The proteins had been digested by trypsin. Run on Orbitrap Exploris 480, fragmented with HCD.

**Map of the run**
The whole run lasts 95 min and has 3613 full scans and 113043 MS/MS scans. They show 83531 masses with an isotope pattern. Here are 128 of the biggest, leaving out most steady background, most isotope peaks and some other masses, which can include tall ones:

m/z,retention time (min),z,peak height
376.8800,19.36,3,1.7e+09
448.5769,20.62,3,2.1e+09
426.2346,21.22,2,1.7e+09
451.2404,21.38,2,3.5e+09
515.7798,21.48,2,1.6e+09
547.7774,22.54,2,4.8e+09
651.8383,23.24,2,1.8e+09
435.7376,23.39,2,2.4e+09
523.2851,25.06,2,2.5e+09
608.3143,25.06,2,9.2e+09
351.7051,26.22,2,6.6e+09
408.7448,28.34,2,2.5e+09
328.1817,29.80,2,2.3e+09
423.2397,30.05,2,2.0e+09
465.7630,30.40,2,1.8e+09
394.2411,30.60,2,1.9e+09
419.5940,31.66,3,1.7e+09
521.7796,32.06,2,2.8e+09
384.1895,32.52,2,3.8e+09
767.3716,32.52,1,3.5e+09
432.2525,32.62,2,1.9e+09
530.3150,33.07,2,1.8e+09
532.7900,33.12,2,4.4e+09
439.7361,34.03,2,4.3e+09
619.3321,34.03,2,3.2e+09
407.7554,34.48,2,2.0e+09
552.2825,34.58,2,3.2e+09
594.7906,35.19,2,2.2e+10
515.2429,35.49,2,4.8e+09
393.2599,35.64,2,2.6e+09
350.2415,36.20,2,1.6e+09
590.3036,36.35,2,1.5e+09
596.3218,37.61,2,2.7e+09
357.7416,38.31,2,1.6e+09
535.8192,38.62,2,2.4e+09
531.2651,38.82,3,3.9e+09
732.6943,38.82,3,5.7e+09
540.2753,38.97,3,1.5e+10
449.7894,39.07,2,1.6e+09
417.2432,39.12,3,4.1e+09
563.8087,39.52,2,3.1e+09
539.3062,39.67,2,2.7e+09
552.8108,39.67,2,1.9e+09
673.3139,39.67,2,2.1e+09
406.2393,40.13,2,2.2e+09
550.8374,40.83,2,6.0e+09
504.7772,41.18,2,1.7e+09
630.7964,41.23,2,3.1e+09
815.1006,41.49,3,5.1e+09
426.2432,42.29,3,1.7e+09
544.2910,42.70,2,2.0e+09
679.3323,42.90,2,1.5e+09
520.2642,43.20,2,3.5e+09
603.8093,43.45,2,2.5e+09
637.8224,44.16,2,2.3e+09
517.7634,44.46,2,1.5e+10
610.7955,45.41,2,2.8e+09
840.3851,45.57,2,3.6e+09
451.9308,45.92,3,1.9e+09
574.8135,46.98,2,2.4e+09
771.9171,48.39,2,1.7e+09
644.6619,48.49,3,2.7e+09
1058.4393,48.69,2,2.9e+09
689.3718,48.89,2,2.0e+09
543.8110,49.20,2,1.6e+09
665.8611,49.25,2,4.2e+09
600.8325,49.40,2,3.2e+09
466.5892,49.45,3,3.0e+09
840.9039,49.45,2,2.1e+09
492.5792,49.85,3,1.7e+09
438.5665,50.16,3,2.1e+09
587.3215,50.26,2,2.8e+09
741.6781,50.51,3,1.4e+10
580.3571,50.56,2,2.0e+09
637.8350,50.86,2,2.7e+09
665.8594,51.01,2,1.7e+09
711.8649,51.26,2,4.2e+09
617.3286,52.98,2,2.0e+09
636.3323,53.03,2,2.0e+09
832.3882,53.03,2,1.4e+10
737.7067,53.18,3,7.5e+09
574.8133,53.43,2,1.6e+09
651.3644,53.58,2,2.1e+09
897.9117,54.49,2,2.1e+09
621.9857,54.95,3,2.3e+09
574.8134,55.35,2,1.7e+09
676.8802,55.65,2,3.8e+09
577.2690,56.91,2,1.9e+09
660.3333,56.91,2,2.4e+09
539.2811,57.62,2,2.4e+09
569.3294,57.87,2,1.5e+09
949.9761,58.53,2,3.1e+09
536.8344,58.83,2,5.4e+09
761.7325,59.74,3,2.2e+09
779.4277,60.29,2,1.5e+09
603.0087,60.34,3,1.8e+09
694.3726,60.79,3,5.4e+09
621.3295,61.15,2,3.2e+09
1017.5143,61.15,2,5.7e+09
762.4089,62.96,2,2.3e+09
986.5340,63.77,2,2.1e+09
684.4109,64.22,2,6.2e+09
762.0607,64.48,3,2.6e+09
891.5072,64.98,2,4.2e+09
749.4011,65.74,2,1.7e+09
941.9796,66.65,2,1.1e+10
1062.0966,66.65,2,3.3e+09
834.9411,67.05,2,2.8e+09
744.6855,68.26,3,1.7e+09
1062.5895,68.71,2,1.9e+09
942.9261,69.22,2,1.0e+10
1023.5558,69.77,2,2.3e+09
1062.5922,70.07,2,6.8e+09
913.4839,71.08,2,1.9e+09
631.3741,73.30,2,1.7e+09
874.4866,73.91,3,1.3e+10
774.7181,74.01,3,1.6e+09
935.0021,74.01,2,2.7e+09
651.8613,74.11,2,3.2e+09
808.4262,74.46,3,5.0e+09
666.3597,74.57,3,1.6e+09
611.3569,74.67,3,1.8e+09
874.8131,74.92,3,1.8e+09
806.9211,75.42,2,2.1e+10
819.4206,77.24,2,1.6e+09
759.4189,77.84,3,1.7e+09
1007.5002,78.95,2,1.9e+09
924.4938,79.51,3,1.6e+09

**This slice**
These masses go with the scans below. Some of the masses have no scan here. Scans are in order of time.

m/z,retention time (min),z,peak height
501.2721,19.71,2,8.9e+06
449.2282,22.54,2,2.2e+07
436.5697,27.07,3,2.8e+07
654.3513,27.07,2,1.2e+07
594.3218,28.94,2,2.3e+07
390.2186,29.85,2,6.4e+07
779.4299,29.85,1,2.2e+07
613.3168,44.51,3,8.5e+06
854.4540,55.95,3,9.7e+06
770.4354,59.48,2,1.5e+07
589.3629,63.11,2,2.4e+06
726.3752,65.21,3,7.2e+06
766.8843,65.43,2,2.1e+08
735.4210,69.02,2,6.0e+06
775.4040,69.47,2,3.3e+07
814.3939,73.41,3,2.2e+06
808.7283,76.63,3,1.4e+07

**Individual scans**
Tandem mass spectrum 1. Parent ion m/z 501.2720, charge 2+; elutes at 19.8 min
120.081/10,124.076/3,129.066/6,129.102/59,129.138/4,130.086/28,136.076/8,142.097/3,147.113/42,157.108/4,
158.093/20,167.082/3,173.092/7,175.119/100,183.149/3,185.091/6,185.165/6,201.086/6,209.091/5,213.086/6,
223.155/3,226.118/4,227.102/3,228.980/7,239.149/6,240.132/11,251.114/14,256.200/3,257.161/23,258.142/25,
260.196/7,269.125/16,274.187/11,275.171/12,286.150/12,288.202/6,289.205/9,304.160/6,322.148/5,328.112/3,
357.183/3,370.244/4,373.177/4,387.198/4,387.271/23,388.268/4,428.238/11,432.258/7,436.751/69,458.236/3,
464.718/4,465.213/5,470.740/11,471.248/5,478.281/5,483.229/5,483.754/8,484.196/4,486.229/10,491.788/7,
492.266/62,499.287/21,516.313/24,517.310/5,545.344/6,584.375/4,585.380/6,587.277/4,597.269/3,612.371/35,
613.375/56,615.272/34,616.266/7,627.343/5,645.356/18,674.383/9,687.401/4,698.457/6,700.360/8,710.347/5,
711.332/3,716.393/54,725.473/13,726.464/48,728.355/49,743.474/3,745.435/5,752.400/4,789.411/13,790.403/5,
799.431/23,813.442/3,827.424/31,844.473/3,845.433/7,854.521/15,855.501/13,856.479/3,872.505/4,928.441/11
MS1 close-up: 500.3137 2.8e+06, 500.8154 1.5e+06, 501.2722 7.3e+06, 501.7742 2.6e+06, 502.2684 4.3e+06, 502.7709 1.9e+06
Possible sequences:
1. ERAEELVR | very strong, 99%
Matched peaks:
m/z 175.119: y1
m/z 274.187: y2
m/z 387.271: y3
m/z 516.313: y4
m/z 645.356: y5
m/z 716.393: y6
m/z 436.751: y7^2
m/z 286.150: b2
m/z 486.229: b4
m/z 615.272: b5
m/z 728.355: b6
m/z 827.424: b7
m/z 157.108: y1-18
m/z 158.093: y1-17
m/z 257.161: y2-17
m/z 370.244: y3-17
m/z 499.287: y4-17
m/z 627.343: y5-18
m/z 428.238: y7-17^2
m/z 269.125: b2-17
m/z 710.347: b6-18
m/z 711.332: b6-17
m/z 458.236: a4
m/z 587.277: a5
m/z 700.360: a6
m/z 799.431: a7
m/z 492.266: precursor-18^2
m/z 173.092: int AE-28
m/z 201.086: int AE

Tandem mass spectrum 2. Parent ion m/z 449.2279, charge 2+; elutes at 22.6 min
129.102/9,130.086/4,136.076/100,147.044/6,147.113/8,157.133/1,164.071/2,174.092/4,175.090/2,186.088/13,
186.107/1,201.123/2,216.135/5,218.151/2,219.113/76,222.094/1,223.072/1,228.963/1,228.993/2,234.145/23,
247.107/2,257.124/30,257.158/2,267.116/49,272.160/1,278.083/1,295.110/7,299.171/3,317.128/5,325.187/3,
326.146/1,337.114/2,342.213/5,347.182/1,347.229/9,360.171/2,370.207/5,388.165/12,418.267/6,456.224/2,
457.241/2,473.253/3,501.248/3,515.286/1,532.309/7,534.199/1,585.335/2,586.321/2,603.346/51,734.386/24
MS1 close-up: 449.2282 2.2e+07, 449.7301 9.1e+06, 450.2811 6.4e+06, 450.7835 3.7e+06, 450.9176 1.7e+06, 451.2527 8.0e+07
Possible sequences:
1. YMANAISK | very strong, 99%
Matched peaks:
m/z 147.113: y1
m/z 234.145: y2
m/z 347.229: y3
m/z 418.267: y4
m/z 532.309: y5
m/z 603.346: y6
m/z 734.386: y7
m/z 295.110: b2
m/z 129.102: y1-18
m/z 130.086: y1-17
m/z 216.135: y2-18
m/z 201.123: y4-17^2
m/z 515.286: y5-17
m/z 585.335: y6-18
m/z 586.321: y6-17
m/z 534.199: b5-17
m/z 267.116: a2
m/z 186.088: int AN
m/z 257.124: int ANA
m/z 272.160: int AIS
m/z 299.171: int NAI
m/z 317.128: int MAN
m/z 370.207: int ANAI
m/z 388.165: int MANA
m/z 136.076: imm(Y)

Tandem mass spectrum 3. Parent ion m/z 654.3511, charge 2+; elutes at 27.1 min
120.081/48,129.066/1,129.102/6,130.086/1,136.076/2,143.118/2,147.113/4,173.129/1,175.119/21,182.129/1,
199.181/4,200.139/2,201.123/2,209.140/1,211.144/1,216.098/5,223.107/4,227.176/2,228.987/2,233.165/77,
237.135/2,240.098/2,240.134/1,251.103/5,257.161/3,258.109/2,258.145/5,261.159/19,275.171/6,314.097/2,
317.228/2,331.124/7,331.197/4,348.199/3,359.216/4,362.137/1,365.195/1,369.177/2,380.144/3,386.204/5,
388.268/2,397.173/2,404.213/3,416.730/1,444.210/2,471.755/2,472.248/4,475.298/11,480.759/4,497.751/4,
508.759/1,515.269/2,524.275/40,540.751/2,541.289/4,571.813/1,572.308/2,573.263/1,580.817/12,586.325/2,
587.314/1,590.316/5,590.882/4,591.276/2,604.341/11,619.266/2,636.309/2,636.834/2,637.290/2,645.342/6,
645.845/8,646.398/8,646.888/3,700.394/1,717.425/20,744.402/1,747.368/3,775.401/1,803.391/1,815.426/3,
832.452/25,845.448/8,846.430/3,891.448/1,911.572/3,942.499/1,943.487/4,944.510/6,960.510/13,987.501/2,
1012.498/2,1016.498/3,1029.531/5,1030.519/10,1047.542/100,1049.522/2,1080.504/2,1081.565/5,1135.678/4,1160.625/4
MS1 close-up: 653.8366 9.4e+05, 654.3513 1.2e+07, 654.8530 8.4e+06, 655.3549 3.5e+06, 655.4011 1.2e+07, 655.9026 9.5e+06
Possible sequences:
1. FLSQDLESAK[Methyl]R | strong, 90%
Matched peaks:
m/z 175.119: y1
m/z 317.228: y2
m/z 388.268: y3
m/z 475.298: y4
m/z 604.341: y5
m/z 717.425: y6
m/z 359.216: y6^2
m/z 832.452: y7
m/z 416.730: y7^2
m/z 960.510: y8
m/z 480.759: y8^2
m/z 1047.542: y9
m/z 524.275: y9^2
m/z 1160.625: y10
m/z 580.817: y10^2
m/z 261.159: b2
m/z 591.276: b5
m/z 586.325: y5-18
m/z 587.314: y5-17
m/z 700.394: y6-17
m/z 815.426: y7-17
m/z 942.499: y8-18
m/z 943.487: y8-17
m/z 471.755: y8-18^2
m/z 472.248: y8-17^2
m/z 1029.531: y9-18
m/z 1030.519: y9-17
m/z 515.269: y9-18^2
m/z 571.813: y10-18^2
m/z 572.308: y10-17^2
m/z 573.263: b5-18
m/z 233.165: a2
m/z 645.342: precursor-18^2
m/z 173.129: int LS-28
m/z 201.123: int LS
m/z 216.098: int SQ
m/z 331.124: int SQD
m/z 444.210: int LSQD
m/z 120.081: imm(F)
m/z 645.845: precursor-18^2 13C

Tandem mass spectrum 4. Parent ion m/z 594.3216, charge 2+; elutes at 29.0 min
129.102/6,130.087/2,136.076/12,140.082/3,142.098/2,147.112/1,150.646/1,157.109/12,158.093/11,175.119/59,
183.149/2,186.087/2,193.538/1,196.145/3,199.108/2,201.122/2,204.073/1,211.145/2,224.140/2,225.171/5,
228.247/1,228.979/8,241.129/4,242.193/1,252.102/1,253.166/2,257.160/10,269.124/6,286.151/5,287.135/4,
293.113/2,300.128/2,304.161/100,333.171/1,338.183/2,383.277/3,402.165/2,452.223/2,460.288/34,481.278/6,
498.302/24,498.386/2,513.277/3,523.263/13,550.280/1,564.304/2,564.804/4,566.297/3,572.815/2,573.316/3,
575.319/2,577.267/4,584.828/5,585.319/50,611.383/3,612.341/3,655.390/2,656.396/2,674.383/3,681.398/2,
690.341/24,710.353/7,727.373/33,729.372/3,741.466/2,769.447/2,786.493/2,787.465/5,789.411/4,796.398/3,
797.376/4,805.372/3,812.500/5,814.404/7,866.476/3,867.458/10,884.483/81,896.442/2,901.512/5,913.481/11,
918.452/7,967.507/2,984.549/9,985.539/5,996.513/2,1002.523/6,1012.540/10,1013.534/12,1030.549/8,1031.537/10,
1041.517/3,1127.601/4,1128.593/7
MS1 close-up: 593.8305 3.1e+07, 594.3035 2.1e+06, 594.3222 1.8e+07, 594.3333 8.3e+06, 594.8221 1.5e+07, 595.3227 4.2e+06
Possible sequences:
1. RIIDISADER | very strong, 99%
Matched peaks:
m/z 175.119: y1
m/z 304.161: y2
m/z 690.341: y6
m/z 805.372: y7
m/z 918.452: y8
m/z 1031.537: y9
m/z 383.277: b3
m/z 498.302: b4
m/z 611.383: b5
m/z 884.483: b8
m/z 1013.534: b9
m/z 157.109: y1-18
m/z 158.093: y1-17
m/z 286.151: y2-18
m/z 287.135: y2-17
m/z 402.165: y3-17
m/z 253.166: b2-17
m/z 481.278: b4-17
m/z 681.398: b6-17
m/z 866.476: b8-18
m/z 867.458: b8-17
m/z 585.319: precursor-18^2
m/z 201.122: int IS

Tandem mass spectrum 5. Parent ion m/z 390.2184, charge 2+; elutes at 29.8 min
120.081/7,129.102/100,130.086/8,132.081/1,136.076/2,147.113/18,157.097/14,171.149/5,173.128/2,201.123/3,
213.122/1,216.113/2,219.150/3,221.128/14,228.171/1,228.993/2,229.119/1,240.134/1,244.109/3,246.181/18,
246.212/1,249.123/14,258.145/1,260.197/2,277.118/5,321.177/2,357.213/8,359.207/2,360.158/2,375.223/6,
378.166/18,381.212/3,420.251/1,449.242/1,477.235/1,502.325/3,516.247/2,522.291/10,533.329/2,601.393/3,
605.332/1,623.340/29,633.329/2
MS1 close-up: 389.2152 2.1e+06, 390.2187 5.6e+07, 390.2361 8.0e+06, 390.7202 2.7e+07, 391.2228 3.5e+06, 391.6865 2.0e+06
Possible sequences:
1. GVTFEVK | very strong, 98%
Matched peaks:
m/z 147.113: y1
m/z 246.181: y2
m/z 375.223: y3
m/z 522.291: y4
m/z 623.340: y5
m/z 157.097: b2
m/z 258.145: b3
m/z 633.329: b6
m/z 130.086: y1-17
m/z 228.171: y2-18
m/z 357.213: y3-18
m/z 605.332: y5-18
m/z 240.134: b3-18
m/z 516.247: b5-18
m/z 129.102: a2
m/z 381.212: precursor-18^2
m/z 173.128: int VT-28
m/z 201.123: int VT
m/z 221.128: int TF-28
m/z 229.119: int EV
m/z 249.123: int TF
m/z 277.118: int FE
m/z 360.158: int TFE-18
m/z 378.166: int TFE
m/z 477.235: int VTFE
m/z 120.081: imm(F)

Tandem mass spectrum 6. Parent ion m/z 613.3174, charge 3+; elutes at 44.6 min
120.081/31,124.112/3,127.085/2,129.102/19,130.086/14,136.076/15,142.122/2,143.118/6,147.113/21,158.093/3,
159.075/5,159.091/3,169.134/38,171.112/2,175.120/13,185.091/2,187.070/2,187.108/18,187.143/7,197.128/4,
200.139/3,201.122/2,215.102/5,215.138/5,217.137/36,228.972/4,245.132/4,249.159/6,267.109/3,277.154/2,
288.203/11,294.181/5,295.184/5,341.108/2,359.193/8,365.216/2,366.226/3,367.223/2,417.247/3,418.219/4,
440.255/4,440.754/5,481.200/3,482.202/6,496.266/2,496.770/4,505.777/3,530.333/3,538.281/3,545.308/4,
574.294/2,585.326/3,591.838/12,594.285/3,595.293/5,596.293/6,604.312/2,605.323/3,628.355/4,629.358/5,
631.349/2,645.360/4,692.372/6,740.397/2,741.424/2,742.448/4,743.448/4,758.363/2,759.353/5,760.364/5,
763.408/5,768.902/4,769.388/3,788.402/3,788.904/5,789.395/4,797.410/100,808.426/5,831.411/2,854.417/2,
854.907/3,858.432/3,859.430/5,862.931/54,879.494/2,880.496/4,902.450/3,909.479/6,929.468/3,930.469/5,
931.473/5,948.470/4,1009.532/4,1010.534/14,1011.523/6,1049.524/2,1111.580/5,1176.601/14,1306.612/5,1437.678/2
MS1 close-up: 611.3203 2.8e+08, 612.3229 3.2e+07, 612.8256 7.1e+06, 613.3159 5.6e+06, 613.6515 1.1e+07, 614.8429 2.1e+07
Possible sequences: unassigned

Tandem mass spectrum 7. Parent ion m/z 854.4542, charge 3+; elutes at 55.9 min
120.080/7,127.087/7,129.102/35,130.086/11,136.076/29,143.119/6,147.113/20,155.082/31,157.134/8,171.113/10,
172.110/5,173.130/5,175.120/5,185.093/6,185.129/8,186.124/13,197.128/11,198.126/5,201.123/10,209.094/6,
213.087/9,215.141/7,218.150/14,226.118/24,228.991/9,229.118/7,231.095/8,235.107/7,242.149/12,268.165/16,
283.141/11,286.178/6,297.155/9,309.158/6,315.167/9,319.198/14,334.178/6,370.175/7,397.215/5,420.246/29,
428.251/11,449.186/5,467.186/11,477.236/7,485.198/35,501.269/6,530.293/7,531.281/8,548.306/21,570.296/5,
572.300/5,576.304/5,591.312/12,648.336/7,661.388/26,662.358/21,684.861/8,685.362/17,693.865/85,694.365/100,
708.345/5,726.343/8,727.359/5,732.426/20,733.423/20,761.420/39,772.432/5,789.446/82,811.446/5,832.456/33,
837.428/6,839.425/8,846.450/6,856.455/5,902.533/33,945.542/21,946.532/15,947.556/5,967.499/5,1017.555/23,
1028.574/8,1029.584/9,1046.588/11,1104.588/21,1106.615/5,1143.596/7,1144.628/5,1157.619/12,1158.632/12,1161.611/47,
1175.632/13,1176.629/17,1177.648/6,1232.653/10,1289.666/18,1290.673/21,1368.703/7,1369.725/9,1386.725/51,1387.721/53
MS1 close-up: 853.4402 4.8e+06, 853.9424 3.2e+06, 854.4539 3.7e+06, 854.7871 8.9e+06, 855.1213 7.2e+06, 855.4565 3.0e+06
Possible sequences:
1. GKEIYAVALTEPGAGSDLGALQTTAK | very strong, 99%
Matched peaks:
m/z 147.113: y1
m/z 218.150: y2
m/z 319.198: y3
m/z 420.246: y4
m/z 548.306: y5
m/z 661.388: y6
m/z 732.426: y7
m/z 789.446: y8
m/z 902.533: y9
m/z 1017.555: y10
m/z 1104.588: y11
m/z 1161.611: y12
m/z 1232.653: y13
m/z 1289.666: y14
m/z 1386.725: y15
m/z 693.865: y15^2
m/z 186.124: b2
m/z 315.167: b3
m/z 428.251: b4
m/z 591.312: b5
m/z 662.358: b6
m/z 761.420: b7
m/z 832.456: b8
m/z 945.542: b9
m/z 1046.588: b10
m/z 1175.632: b11
m/z 129.102: y1-18
m/z 130.086: y1-17
m/z 201.123: y2-17
m/z 530.293: y5-18
m/z 531.281: y5-17
m/z 1143.596: y12-18
m/z 572.300: y12-18^2
m/z 1368.703: y15-18
m/z 684.861: y15-18^2
m/z 856.455: y18-18^2
m/z 297.155: b3-18
m/z 1028.574: b10-18
m/z 1157.619: b11-18
m/z 733.423: a7
m/z 127.087: int PG-28
m/z 143.119: int AV-28
m/z 155.082: int PG
m/z 157.134: int AL-28
m/z 171.113: int AV
m/z 185.129: int AL
m/z 197.128: int LT-18
m/z 215.141: int LT
m/z 226.118: int PGA
m/z 229.118: int DL
m/z 235.107: int YA
m/z 242.149: int LQ
m/z 268.165: int ALT-18
m/z 283.141: int PGAG
m/z 286.178: int ALT
m/z 334.178: int YAV
m/z 370.175: int PGAGS
m/z 477.236: int EIYA
m/z 485.198: int PGAGSD
m/z 136.076: imm(Y)
m/z 694.365: y15^2 13C
m/z 1029.584: b10-18 13C
m/z 1158.632: b11-18 13C
m/z 1176.629: b11 13C
m/z 1290.673: y14 13C
m/z 1387.721: y15 13C

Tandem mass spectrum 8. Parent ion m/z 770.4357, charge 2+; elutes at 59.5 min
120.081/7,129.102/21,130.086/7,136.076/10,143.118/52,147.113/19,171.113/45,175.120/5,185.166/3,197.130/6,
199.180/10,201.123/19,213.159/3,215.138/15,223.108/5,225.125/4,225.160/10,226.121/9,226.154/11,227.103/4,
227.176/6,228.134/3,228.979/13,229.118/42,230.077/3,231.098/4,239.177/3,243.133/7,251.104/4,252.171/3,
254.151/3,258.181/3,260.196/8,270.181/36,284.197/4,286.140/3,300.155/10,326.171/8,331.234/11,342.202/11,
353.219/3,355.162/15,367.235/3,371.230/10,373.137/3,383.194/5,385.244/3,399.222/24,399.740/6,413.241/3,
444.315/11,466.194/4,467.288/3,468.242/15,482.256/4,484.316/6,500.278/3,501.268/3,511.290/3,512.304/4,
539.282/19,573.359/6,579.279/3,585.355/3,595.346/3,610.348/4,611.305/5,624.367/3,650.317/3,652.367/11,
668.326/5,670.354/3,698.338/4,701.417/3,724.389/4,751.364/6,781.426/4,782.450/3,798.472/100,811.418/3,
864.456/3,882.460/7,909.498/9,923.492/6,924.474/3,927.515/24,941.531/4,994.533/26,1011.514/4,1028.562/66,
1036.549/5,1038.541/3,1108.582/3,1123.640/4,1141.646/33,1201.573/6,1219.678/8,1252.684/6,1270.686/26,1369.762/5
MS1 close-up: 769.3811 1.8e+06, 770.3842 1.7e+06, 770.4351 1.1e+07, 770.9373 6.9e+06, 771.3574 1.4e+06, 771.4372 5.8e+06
Possible sequences: not identified

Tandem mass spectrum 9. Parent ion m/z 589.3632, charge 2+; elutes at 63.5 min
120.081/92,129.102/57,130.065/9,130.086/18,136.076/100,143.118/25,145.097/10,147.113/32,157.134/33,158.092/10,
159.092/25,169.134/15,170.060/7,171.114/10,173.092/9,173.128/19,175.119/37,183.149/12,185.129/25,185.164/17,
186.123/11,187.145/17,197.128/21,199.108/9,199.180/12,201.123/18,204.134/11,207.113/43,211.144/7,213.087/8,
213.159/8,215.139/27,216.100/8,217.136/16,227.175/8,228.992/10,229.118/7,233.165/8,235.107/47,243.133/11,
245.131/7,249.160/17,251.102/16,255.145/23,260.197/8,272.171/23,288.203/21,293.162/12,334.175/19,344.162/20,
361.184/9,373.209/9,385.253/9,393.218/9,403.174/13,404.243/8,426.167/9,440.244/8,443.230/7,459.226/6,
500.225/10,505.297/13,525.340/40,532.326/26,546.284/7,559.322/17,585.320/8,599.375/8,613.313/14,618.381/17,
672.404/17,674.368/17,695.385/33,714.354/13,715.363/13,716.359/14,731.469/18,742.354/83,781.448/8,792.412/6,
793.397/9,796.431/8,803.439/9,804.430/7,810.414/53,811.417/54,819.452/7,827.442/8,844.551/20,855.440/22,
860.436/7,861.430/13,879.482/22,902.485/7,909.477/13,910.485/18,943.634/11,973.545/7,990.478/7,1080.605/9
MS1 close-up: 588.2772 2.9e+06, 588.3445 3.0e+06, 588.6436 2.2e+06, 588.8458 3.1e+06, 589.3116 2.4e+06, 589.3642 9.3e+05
Possible sequences:
1. AYVLLITSIGK | very strong, 99%
Matched peaks:
m/z 147.113: y1
m/z 204.134: y2
m/z 505.297: y5
m/z 618.381: y6
m/z 731.469: y7
m/z 844.551: y8
m/z 235.107: b2
m/z 334.175: b3
m/z 129.102: y1-18
m/z 130.086: y1-17
m/z 186.123: y2-18
m/z 207.113: a2
m/z 136.076: imm(Y)

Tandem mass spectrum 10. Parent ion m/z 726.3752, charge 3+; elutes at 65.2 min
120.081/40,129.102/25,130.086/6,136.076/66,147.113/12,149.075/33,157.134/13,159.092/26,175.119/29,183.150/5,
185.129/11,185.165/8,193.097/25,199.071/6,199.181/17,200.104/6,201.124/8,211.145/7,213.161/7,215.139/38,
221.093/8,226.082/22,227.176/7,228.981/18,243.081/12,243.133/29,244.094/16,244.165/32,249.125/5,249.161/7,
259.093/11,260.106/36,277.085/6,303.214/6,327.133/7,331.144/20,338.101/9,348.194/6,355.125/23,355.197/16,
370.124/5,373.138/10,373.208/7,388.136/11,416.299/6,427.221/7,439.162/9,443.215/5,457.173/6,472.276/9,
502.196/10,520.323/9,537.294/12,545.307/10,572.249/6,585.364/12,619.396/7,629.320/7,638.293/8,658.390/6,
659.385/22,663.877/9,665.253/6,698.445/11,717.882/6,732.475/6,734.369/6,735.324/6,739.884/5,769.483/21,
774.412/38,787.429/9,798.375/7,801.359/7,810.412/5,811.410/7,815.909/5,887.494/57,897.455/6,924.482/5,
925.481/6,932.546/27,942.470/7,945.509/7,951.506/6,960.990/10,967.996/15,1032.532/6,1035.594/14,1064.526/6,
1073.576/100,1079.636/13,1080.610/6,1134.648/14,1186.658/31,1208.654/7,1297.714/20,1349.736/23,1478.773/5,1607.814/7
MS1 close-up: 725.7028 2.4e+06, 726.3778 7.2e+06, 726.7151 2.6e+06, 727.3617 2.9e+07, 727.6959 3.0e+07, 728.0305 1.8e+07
Possible sequences:
1. IESGQDLHYVTSDLVFVVR | strong, 90%
Matched peaks:
m/z 175.119: y1
m/z 520.323: y4
m/z 619.396: y5
m/z 732.475: y6
m/z 1035.594: y9
m/z 1134.648: y10
m/z 1297.714: y11
m/z 717.882: y12^2
m/z 924.482: y16^2
m/z 967.996: y17^2
m/z 1032.532: y18^2
m/z 243.133: b2
m/z 215.139: a2
m/z 120.081: imm(F)
m/z 136.076: imm(Y)

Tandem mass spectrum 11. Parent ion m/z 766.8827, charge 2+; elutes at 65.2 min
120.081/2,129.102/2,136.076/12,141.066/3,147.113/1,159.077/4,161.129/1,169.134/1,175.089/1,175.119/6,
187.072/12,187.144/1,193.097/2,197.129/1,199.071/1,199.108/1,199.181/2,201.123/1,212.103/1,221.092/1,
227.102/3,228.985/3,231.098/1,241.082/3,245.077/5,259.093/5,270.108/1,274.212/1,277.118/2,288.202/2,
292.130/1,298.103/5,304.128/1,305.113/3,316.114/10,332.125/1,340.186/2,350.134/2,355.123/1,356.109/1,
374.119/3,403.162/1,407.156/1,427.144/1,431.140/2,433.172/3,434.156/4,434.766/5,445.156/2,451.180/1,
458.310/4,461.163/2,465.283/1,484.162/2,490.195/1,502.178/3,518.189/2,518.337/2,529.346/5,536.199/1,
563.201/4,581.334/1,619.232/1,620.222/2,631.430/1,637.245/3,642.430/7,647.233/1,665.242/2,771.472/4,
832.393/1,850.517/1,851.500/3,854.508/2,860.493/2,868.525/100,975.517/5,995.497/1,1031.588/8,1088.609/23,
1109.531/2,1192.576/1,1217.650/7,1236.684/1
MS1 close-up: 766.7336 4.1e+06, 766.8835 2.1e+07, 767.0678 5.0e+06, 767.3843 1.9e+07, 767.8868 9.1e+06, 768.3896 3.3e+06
Possible sequences:
1. ADEEGYPEIAGLLR | very strong, 99%
Matched peaks:
m/z 175.119: y1
m/z 288.202: y2
m/z 458.310: y4
m/z 529.346: y5
m/z 642.430: y6
m/z 771.472: y7
m/z 868.525: y8
m/z 434.766: y8^2
m/z 1031.588: y9
m/z 1088.609: y10
m/z 1217.650: y11
m/z 187.072: b2
m/z 316.114: b3
m/z 445.156: b4
m/z 502.178: b5
m/z 665.242: b6
m/z 850.517: y8-18
m/z 851.500: y8-17
m/z 298.103: b3-18
m/z 427.144: b4-18
m/z 484.162: b5-18
m/z 647.233: b6-18
m/z 159.077: a2
m/z 637.245: a6
m/z 193.097: int GY-28
m/z 199.108: int PE-28
m/z 221.092: int GY
m/z 227.102: int PE
m/z 231.098: int EE-28
m/z 241.082: int EE-18
m/z 245.077: int DE
m/z 259.093: int EE
m/z 332.125: int EGY-18
m/z 340.186: int PEI
m/z 350.134: int EGY
m/z 356.109: int DEE-18
m/z 374.119: int DEE
m/z 431.140: int DEEG
m/z 136.076: imm(Y)

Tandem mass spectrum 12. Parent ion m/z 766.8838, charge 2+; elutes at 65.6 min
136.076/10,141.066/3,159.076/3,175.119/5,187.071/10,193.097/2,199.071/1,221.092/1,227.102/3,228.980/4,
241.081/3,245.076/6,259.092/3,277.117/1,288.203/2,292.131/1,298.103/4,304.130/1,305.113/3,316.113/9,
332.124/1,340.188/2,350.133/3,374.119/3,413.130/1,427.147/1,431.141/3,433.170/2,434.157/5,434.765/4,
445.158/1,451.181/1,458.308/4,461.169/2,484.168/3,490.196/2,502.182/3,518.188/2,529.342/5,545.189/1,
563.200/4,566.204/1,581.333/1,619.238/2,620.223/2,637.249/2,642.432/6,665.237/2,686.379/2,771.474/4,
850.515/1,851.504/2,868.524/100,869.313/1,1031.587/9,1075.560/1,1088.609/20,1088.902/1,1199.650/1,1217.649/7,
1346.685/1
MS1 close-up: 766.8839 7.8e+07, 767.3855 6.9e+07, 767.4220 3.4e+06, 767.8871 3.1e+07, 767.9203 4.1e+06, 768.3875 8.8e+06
Same precursor as scan 11 and at about the same time. Shared peaks include that scan's y5, y6, y7, y8, y8^2, y9, y10 and y11.
Possible sequences:
1. ADEEGYPEIAGLLR | very strong, 99%
Matched peaks:
m/z 175.119: y1
m/z 288.203: y2
m/z 458.308: y4
m/z 529.342: y5
m/z 642.432: y6
m/z 771.474: y7
m/z 868.524: y8
m/z 434.765: y8^2
m/z 1031.587: y9
m/z 1088.609: y10
m/z 1217.649: y11
m/z 1346.685: y12
m/z 187.071: b2
m/z 316.113: b3
m/z 445.158: b4
m/z 502.182: b5
m/z 665.237: b6
m/z 850.515: y8-18
m/z 851.504: y8-17
m/z 1199.650: y11-18
m/z 298.103: b3-18
m/z 427.147: b4-18
m/z 484.168: b5-18
m/z 159.076: a2
m/z 637.249: a6
m/z 193.097: int GY-28
m/z 221.092: int GY
m/z 227.102: int PE
m/z 241.081: int EE-18
m/z 245.076: int DE
m/z 259.092: int EE
m/z 332.124: int EGY-18
m/z 340.188: int PEI
m/z 350.133: int EGY
m/z 374.119: int DEE
m/z 431.141: int DEEG
m/z 581.333: int PEIAGL
m/z 136.076: imm(Y)

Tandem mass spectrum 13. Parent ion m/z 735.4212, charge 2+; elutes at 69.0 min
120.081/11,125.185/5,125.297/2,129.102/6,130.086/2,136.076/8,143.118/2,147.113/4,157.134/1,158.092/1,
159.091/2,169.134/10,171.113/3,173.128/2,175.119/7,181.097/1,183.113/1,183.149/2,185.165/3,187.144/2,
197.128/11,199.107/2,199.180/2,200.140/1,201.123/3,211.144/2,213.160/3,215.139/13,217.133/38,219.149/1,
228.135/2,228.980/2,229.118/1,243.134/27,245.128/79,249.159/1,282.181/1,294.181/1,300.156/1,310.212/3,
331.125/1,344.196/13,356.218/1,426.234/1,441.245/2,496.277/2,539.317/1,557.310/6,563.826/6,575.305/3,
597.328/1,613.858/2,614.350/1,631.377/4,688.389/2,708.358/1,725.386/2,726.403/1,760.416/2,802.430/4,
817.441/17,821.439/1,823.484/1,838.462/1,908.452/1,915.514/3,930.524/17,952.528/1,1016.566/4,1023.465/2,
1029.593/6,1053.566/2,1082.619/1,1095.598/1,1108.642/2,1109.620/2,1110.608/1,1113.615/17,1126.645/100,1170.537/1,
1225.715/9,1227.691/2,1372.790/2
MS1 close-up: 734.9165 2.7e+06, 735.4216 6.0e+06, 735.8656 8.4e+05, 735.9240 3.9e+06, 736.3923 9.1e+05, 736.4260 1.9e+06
Possible sequences:
1. PFVPVLGETLIER | very strong, 99%
Matched peaks:
m/z 175.119: y1
m/z 631.377: y5
m/z 760.416: y6
m/z 817.441: y7
m/z 930.524: y8
m/z 1029.593: y9
m/z 1126.645: y10
m/z 563.826: y10^2
m/z 1225.715: y11
m/z 1372.790: y12
m/z 245.128: b2
m/z 344.196: b3
m/z 441.245: b4
m/z 158.092: y1-17
m/z 614.350: y5-17
m/z 1108.642: y10-18
m/z 1109.620: y10-17
m/z 217.133: a2
m/z 143.118: int LG-28
m/z 169.134: int VP-28
m/z 171.113: int LG
m/z 185.165: int VL-28
m/z 187.144: int TL-28
m/z 197.128: int VP
m/z 213.160: int VL
m/z 215.139: int TL
m/z 243.134: int IE
m/z 300.156: int LGE
m/z 310.212: int PVL
m/z 356.218: int LIE
m/z 496.277: int PVLGE
m/z 597.328: int PVLGET
m/z 120.081: imm(F)

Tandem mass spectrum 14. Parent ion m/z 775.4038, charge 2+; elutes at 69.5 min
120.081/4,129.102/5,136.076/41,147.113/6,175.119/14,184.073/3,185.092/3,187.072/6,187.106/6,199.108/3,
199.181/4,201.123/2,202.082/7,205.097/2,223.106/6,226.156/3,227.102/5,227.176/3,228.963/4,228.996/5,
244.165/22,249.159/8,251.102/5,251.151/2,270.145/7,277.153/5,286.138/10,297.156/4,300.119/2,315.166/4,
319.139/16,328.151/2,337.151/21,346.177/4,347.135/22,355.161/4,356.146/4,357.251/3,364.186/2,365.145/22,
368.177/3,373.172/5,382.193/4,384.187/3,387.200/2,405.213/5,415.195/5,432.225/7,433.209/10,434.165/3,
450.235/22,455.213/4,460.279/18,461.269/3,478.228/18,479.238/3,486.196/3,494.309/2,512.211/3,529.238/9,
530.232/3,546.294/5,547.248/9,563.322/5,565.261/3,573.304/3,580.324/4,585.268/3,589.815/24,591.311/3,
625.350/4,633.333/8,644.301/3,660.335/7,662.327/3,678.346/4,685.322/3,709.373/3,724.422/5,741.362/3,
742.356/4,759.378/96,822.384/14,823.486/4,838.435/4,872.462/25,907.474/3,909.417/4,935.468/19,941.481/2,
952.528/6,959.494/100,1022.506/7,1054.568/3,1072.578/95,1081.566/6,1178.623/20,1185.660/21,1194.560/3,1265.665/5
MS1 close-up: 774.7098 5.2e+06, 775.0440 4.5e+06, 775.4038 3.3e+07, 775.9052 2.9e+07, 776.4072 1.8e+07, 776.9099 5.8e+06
Possible sequences:
1. GGSYIISLPSDWVR | very strong, 99%
Matched peaks:
m/z 175.119: y1
m/z 662.327: y5
m/z 759.378: y6
m/z 872.462: y7
m/z 959.494: y8
m/z 1072.578: y9
m/z 1185.660: y10
m/z 202.082: b3
m/z 365.145: b4
m/z 478.228: b5
m/z 591.311: b6
m/z 678.346: b7
m/z 741.362: y6-18
m/z 742.356: y6-17
m/z 941.481: y8-18
m/z 1054.568: y9-18
m/z 709.373: y12-18^2
m/z 184.073: b3-18
m/z 347.135: b4-18
m/z 573.304: b6-18
m/z 660.335: b7-18
m/z 337.151: a4
m/z 450.235: a5
m/z 563.322: a6
m/z 185.092: int PS
m/z 199.181: int II-28
m/z 201.123: int IS
m/z 223.106: int SY-28
m/z 227.176: int II
m/z 249.159: int YI-28
m/z 251.102: int SY
m/z 277.153: int YI
m/z 300.119: int PSD
m/z 346.177: int SYI-18
m/z 364.186: int SYI
m/z 486.196: int PSDW
m/z 585.268: int PSDWV
m/z 136.076: imm(Y)

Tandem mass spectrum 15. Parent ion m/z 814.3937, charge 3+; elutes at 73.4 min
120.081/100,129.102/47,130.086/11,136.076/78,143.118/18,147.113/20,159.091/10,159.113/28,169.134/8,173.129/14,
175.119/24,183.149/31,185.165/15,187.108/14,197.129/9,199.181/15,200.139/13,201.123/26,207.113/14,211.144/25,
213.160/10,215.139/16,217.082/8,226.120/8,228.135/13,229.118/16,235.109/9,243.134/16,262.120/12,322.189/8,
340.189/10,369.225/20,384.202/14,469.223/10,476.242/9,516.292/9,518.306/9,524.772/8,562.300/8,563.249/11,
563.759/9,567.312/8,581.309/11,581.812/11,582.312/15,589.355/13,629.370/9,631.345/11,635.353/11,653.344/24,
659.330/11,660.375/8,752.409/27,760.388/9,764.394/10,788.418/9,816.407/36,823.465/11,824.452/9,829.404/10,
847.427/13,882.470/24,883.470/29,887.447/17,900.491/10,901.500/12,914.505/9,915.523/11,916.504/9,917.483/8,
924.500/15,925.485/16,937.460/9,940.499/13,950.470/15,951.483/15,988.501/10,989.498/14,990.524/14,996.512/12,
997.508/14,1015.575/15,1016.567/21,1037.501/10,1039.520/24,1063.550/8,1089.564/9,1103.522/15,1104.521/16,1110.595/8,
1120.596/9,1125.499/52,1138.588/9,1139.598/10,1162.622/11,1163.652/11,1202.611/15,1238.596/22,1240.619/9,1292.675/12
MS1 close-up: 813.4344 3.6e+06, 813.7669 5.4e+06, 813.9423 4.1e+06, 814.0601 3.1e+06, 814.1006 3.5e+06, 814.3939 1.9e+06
Possible sequences:
1. FVHFGATSYDIVDTAYALM[Oxidation]FR as its M+1 isotope | very strong, 99%
Matched peaks:
m/z 175.119: y1
m/z 322.189: y2
m/z 469.223: y3
m/z 582.312: y4
m/z 653.344: y5
m/z 816.407: y6
m/z 887.447: y7
m/z 988.501: y8
m/z 1103.522: y9
m/z 384.202: b3
m/z 659.330: b6
m/z 760.388: b7
m/z 1125.499: b10
m/z 563.249: b10^2
m/z 1238.596: b11
m/z 518.306: y4-64
m/z 752.409: y6-64
m/z 924.500: y8-64
m/z 1039.520: y9-64
m/z 1138.588: y10-64
m/z 829.404: b8-18
m/z 120.081: imm(F)
m/z 136.076: imm(Y)
m/z 989.498: y8 13C
m/z 1104.521: y9 13C
m/z 1139.598: y10-64 13C

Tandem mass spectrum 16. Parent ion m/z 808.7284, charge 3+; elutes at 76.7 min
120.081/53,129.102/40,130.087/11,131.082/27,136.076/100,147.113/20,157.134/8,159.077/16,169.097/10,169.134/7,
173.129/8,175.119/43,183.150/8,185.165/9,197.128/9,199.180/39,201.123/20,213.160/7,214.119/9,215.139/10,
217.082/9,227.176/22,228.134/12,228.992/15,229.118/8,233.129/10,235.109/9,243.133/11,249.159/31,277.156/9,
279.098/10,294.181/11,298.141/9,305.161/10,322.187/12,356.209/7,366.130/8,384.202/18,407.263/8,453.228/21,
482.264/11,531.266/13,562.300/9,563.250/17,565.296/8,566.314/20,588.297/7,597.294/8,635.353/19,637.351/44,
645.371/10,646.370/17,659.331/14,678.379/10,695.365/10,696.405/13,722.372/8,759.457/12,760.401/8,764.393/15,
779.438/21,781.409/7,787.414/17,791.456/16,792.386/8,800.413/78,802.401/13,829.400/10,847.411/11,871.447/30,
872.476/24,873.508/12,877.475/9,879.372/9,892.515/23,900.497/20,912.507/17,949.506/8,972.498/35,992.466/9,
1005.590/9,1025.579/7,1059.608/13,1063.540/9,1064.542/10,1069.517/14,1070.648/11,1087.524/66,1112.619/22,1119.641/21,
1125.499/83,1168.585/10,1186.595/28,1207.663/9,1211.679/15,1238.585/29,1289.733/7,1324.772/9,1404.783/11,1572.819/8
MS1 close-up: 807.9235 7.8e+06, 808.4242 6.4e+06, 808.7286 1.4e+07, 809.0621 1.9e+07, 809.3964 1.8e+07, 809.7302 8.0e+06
Possible sequences:
1. FVHFGATSYDIVDTAYALMFR | very strong, 99%
Matched peaks:
m/z 175.119: y1
m/z 322.187: y2
m/z 453.228: y3
m/z 566.314: y4
m/z 637.351: y5
m/z 800.413: y6
m/z 871.447: y7
m/z 972.498: y8
m/z 1087.524: y9
m/z 1186.595: y10
m/z 384.202: b3
m/z 531.266: b4
m/z 588.297: b5
m/z 659.331: b6
m/z 847.411: b8
m/z 1125.499: b10
m/z 563.250: b10^2
m/z 1238.585: b11
m/z 305.161: y2-17
m/z 1069.517: y9-18
m/z 1168.585: y10-18
m/z 829.400: b8-18
m/z 992.466: b9-18
m/z 356.209: a3
m/z 185.165: int IV-28
m/z 201.123: int DI-28
m/z 213.160: int IV
m/z 217.082: int DT
m/z 229.118: int DI
m/z 235.109: int AY
m/z 279.098: int YD
m/z 366.130: int SYD
m/z 120.081: imm(F)
m/z 136.076: imm(Y)

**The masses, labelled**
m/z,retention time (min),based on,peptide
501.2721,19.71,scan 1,ERAEELVR
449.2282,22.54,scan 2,YMANAISK
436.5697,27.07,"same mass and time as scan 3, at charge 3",FLSQDLESAK[Methyl]R
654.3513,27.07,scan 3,FLSQDLESAK[Methyl]R
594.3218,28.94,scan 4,RIIDISADER
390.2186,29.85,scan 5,GVTFEVK
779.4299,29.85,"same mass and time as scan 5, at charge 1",GVTFEVK
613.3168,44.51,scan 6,no label
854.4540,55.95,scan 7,GKEIYAVALTEPGAGSDLGALQTTAK
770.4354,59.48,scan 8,no label
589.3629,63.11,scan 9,AYVLLITSIGK
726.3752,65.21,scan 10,IESGQDLHYVTSDLVFVVR
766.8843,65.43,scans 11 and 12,ADEEGYPEIAGLLR
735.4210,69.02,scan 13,PFVPVLGETLIER
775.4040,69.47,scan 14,GGSYIISLPSDWVR
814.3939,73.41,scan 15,FVHFGATSYDIVDTAYALM[Oxidation]FR as its M+1 isotope
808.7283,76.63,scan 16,FVHFGATSYDIVDTAYALMFR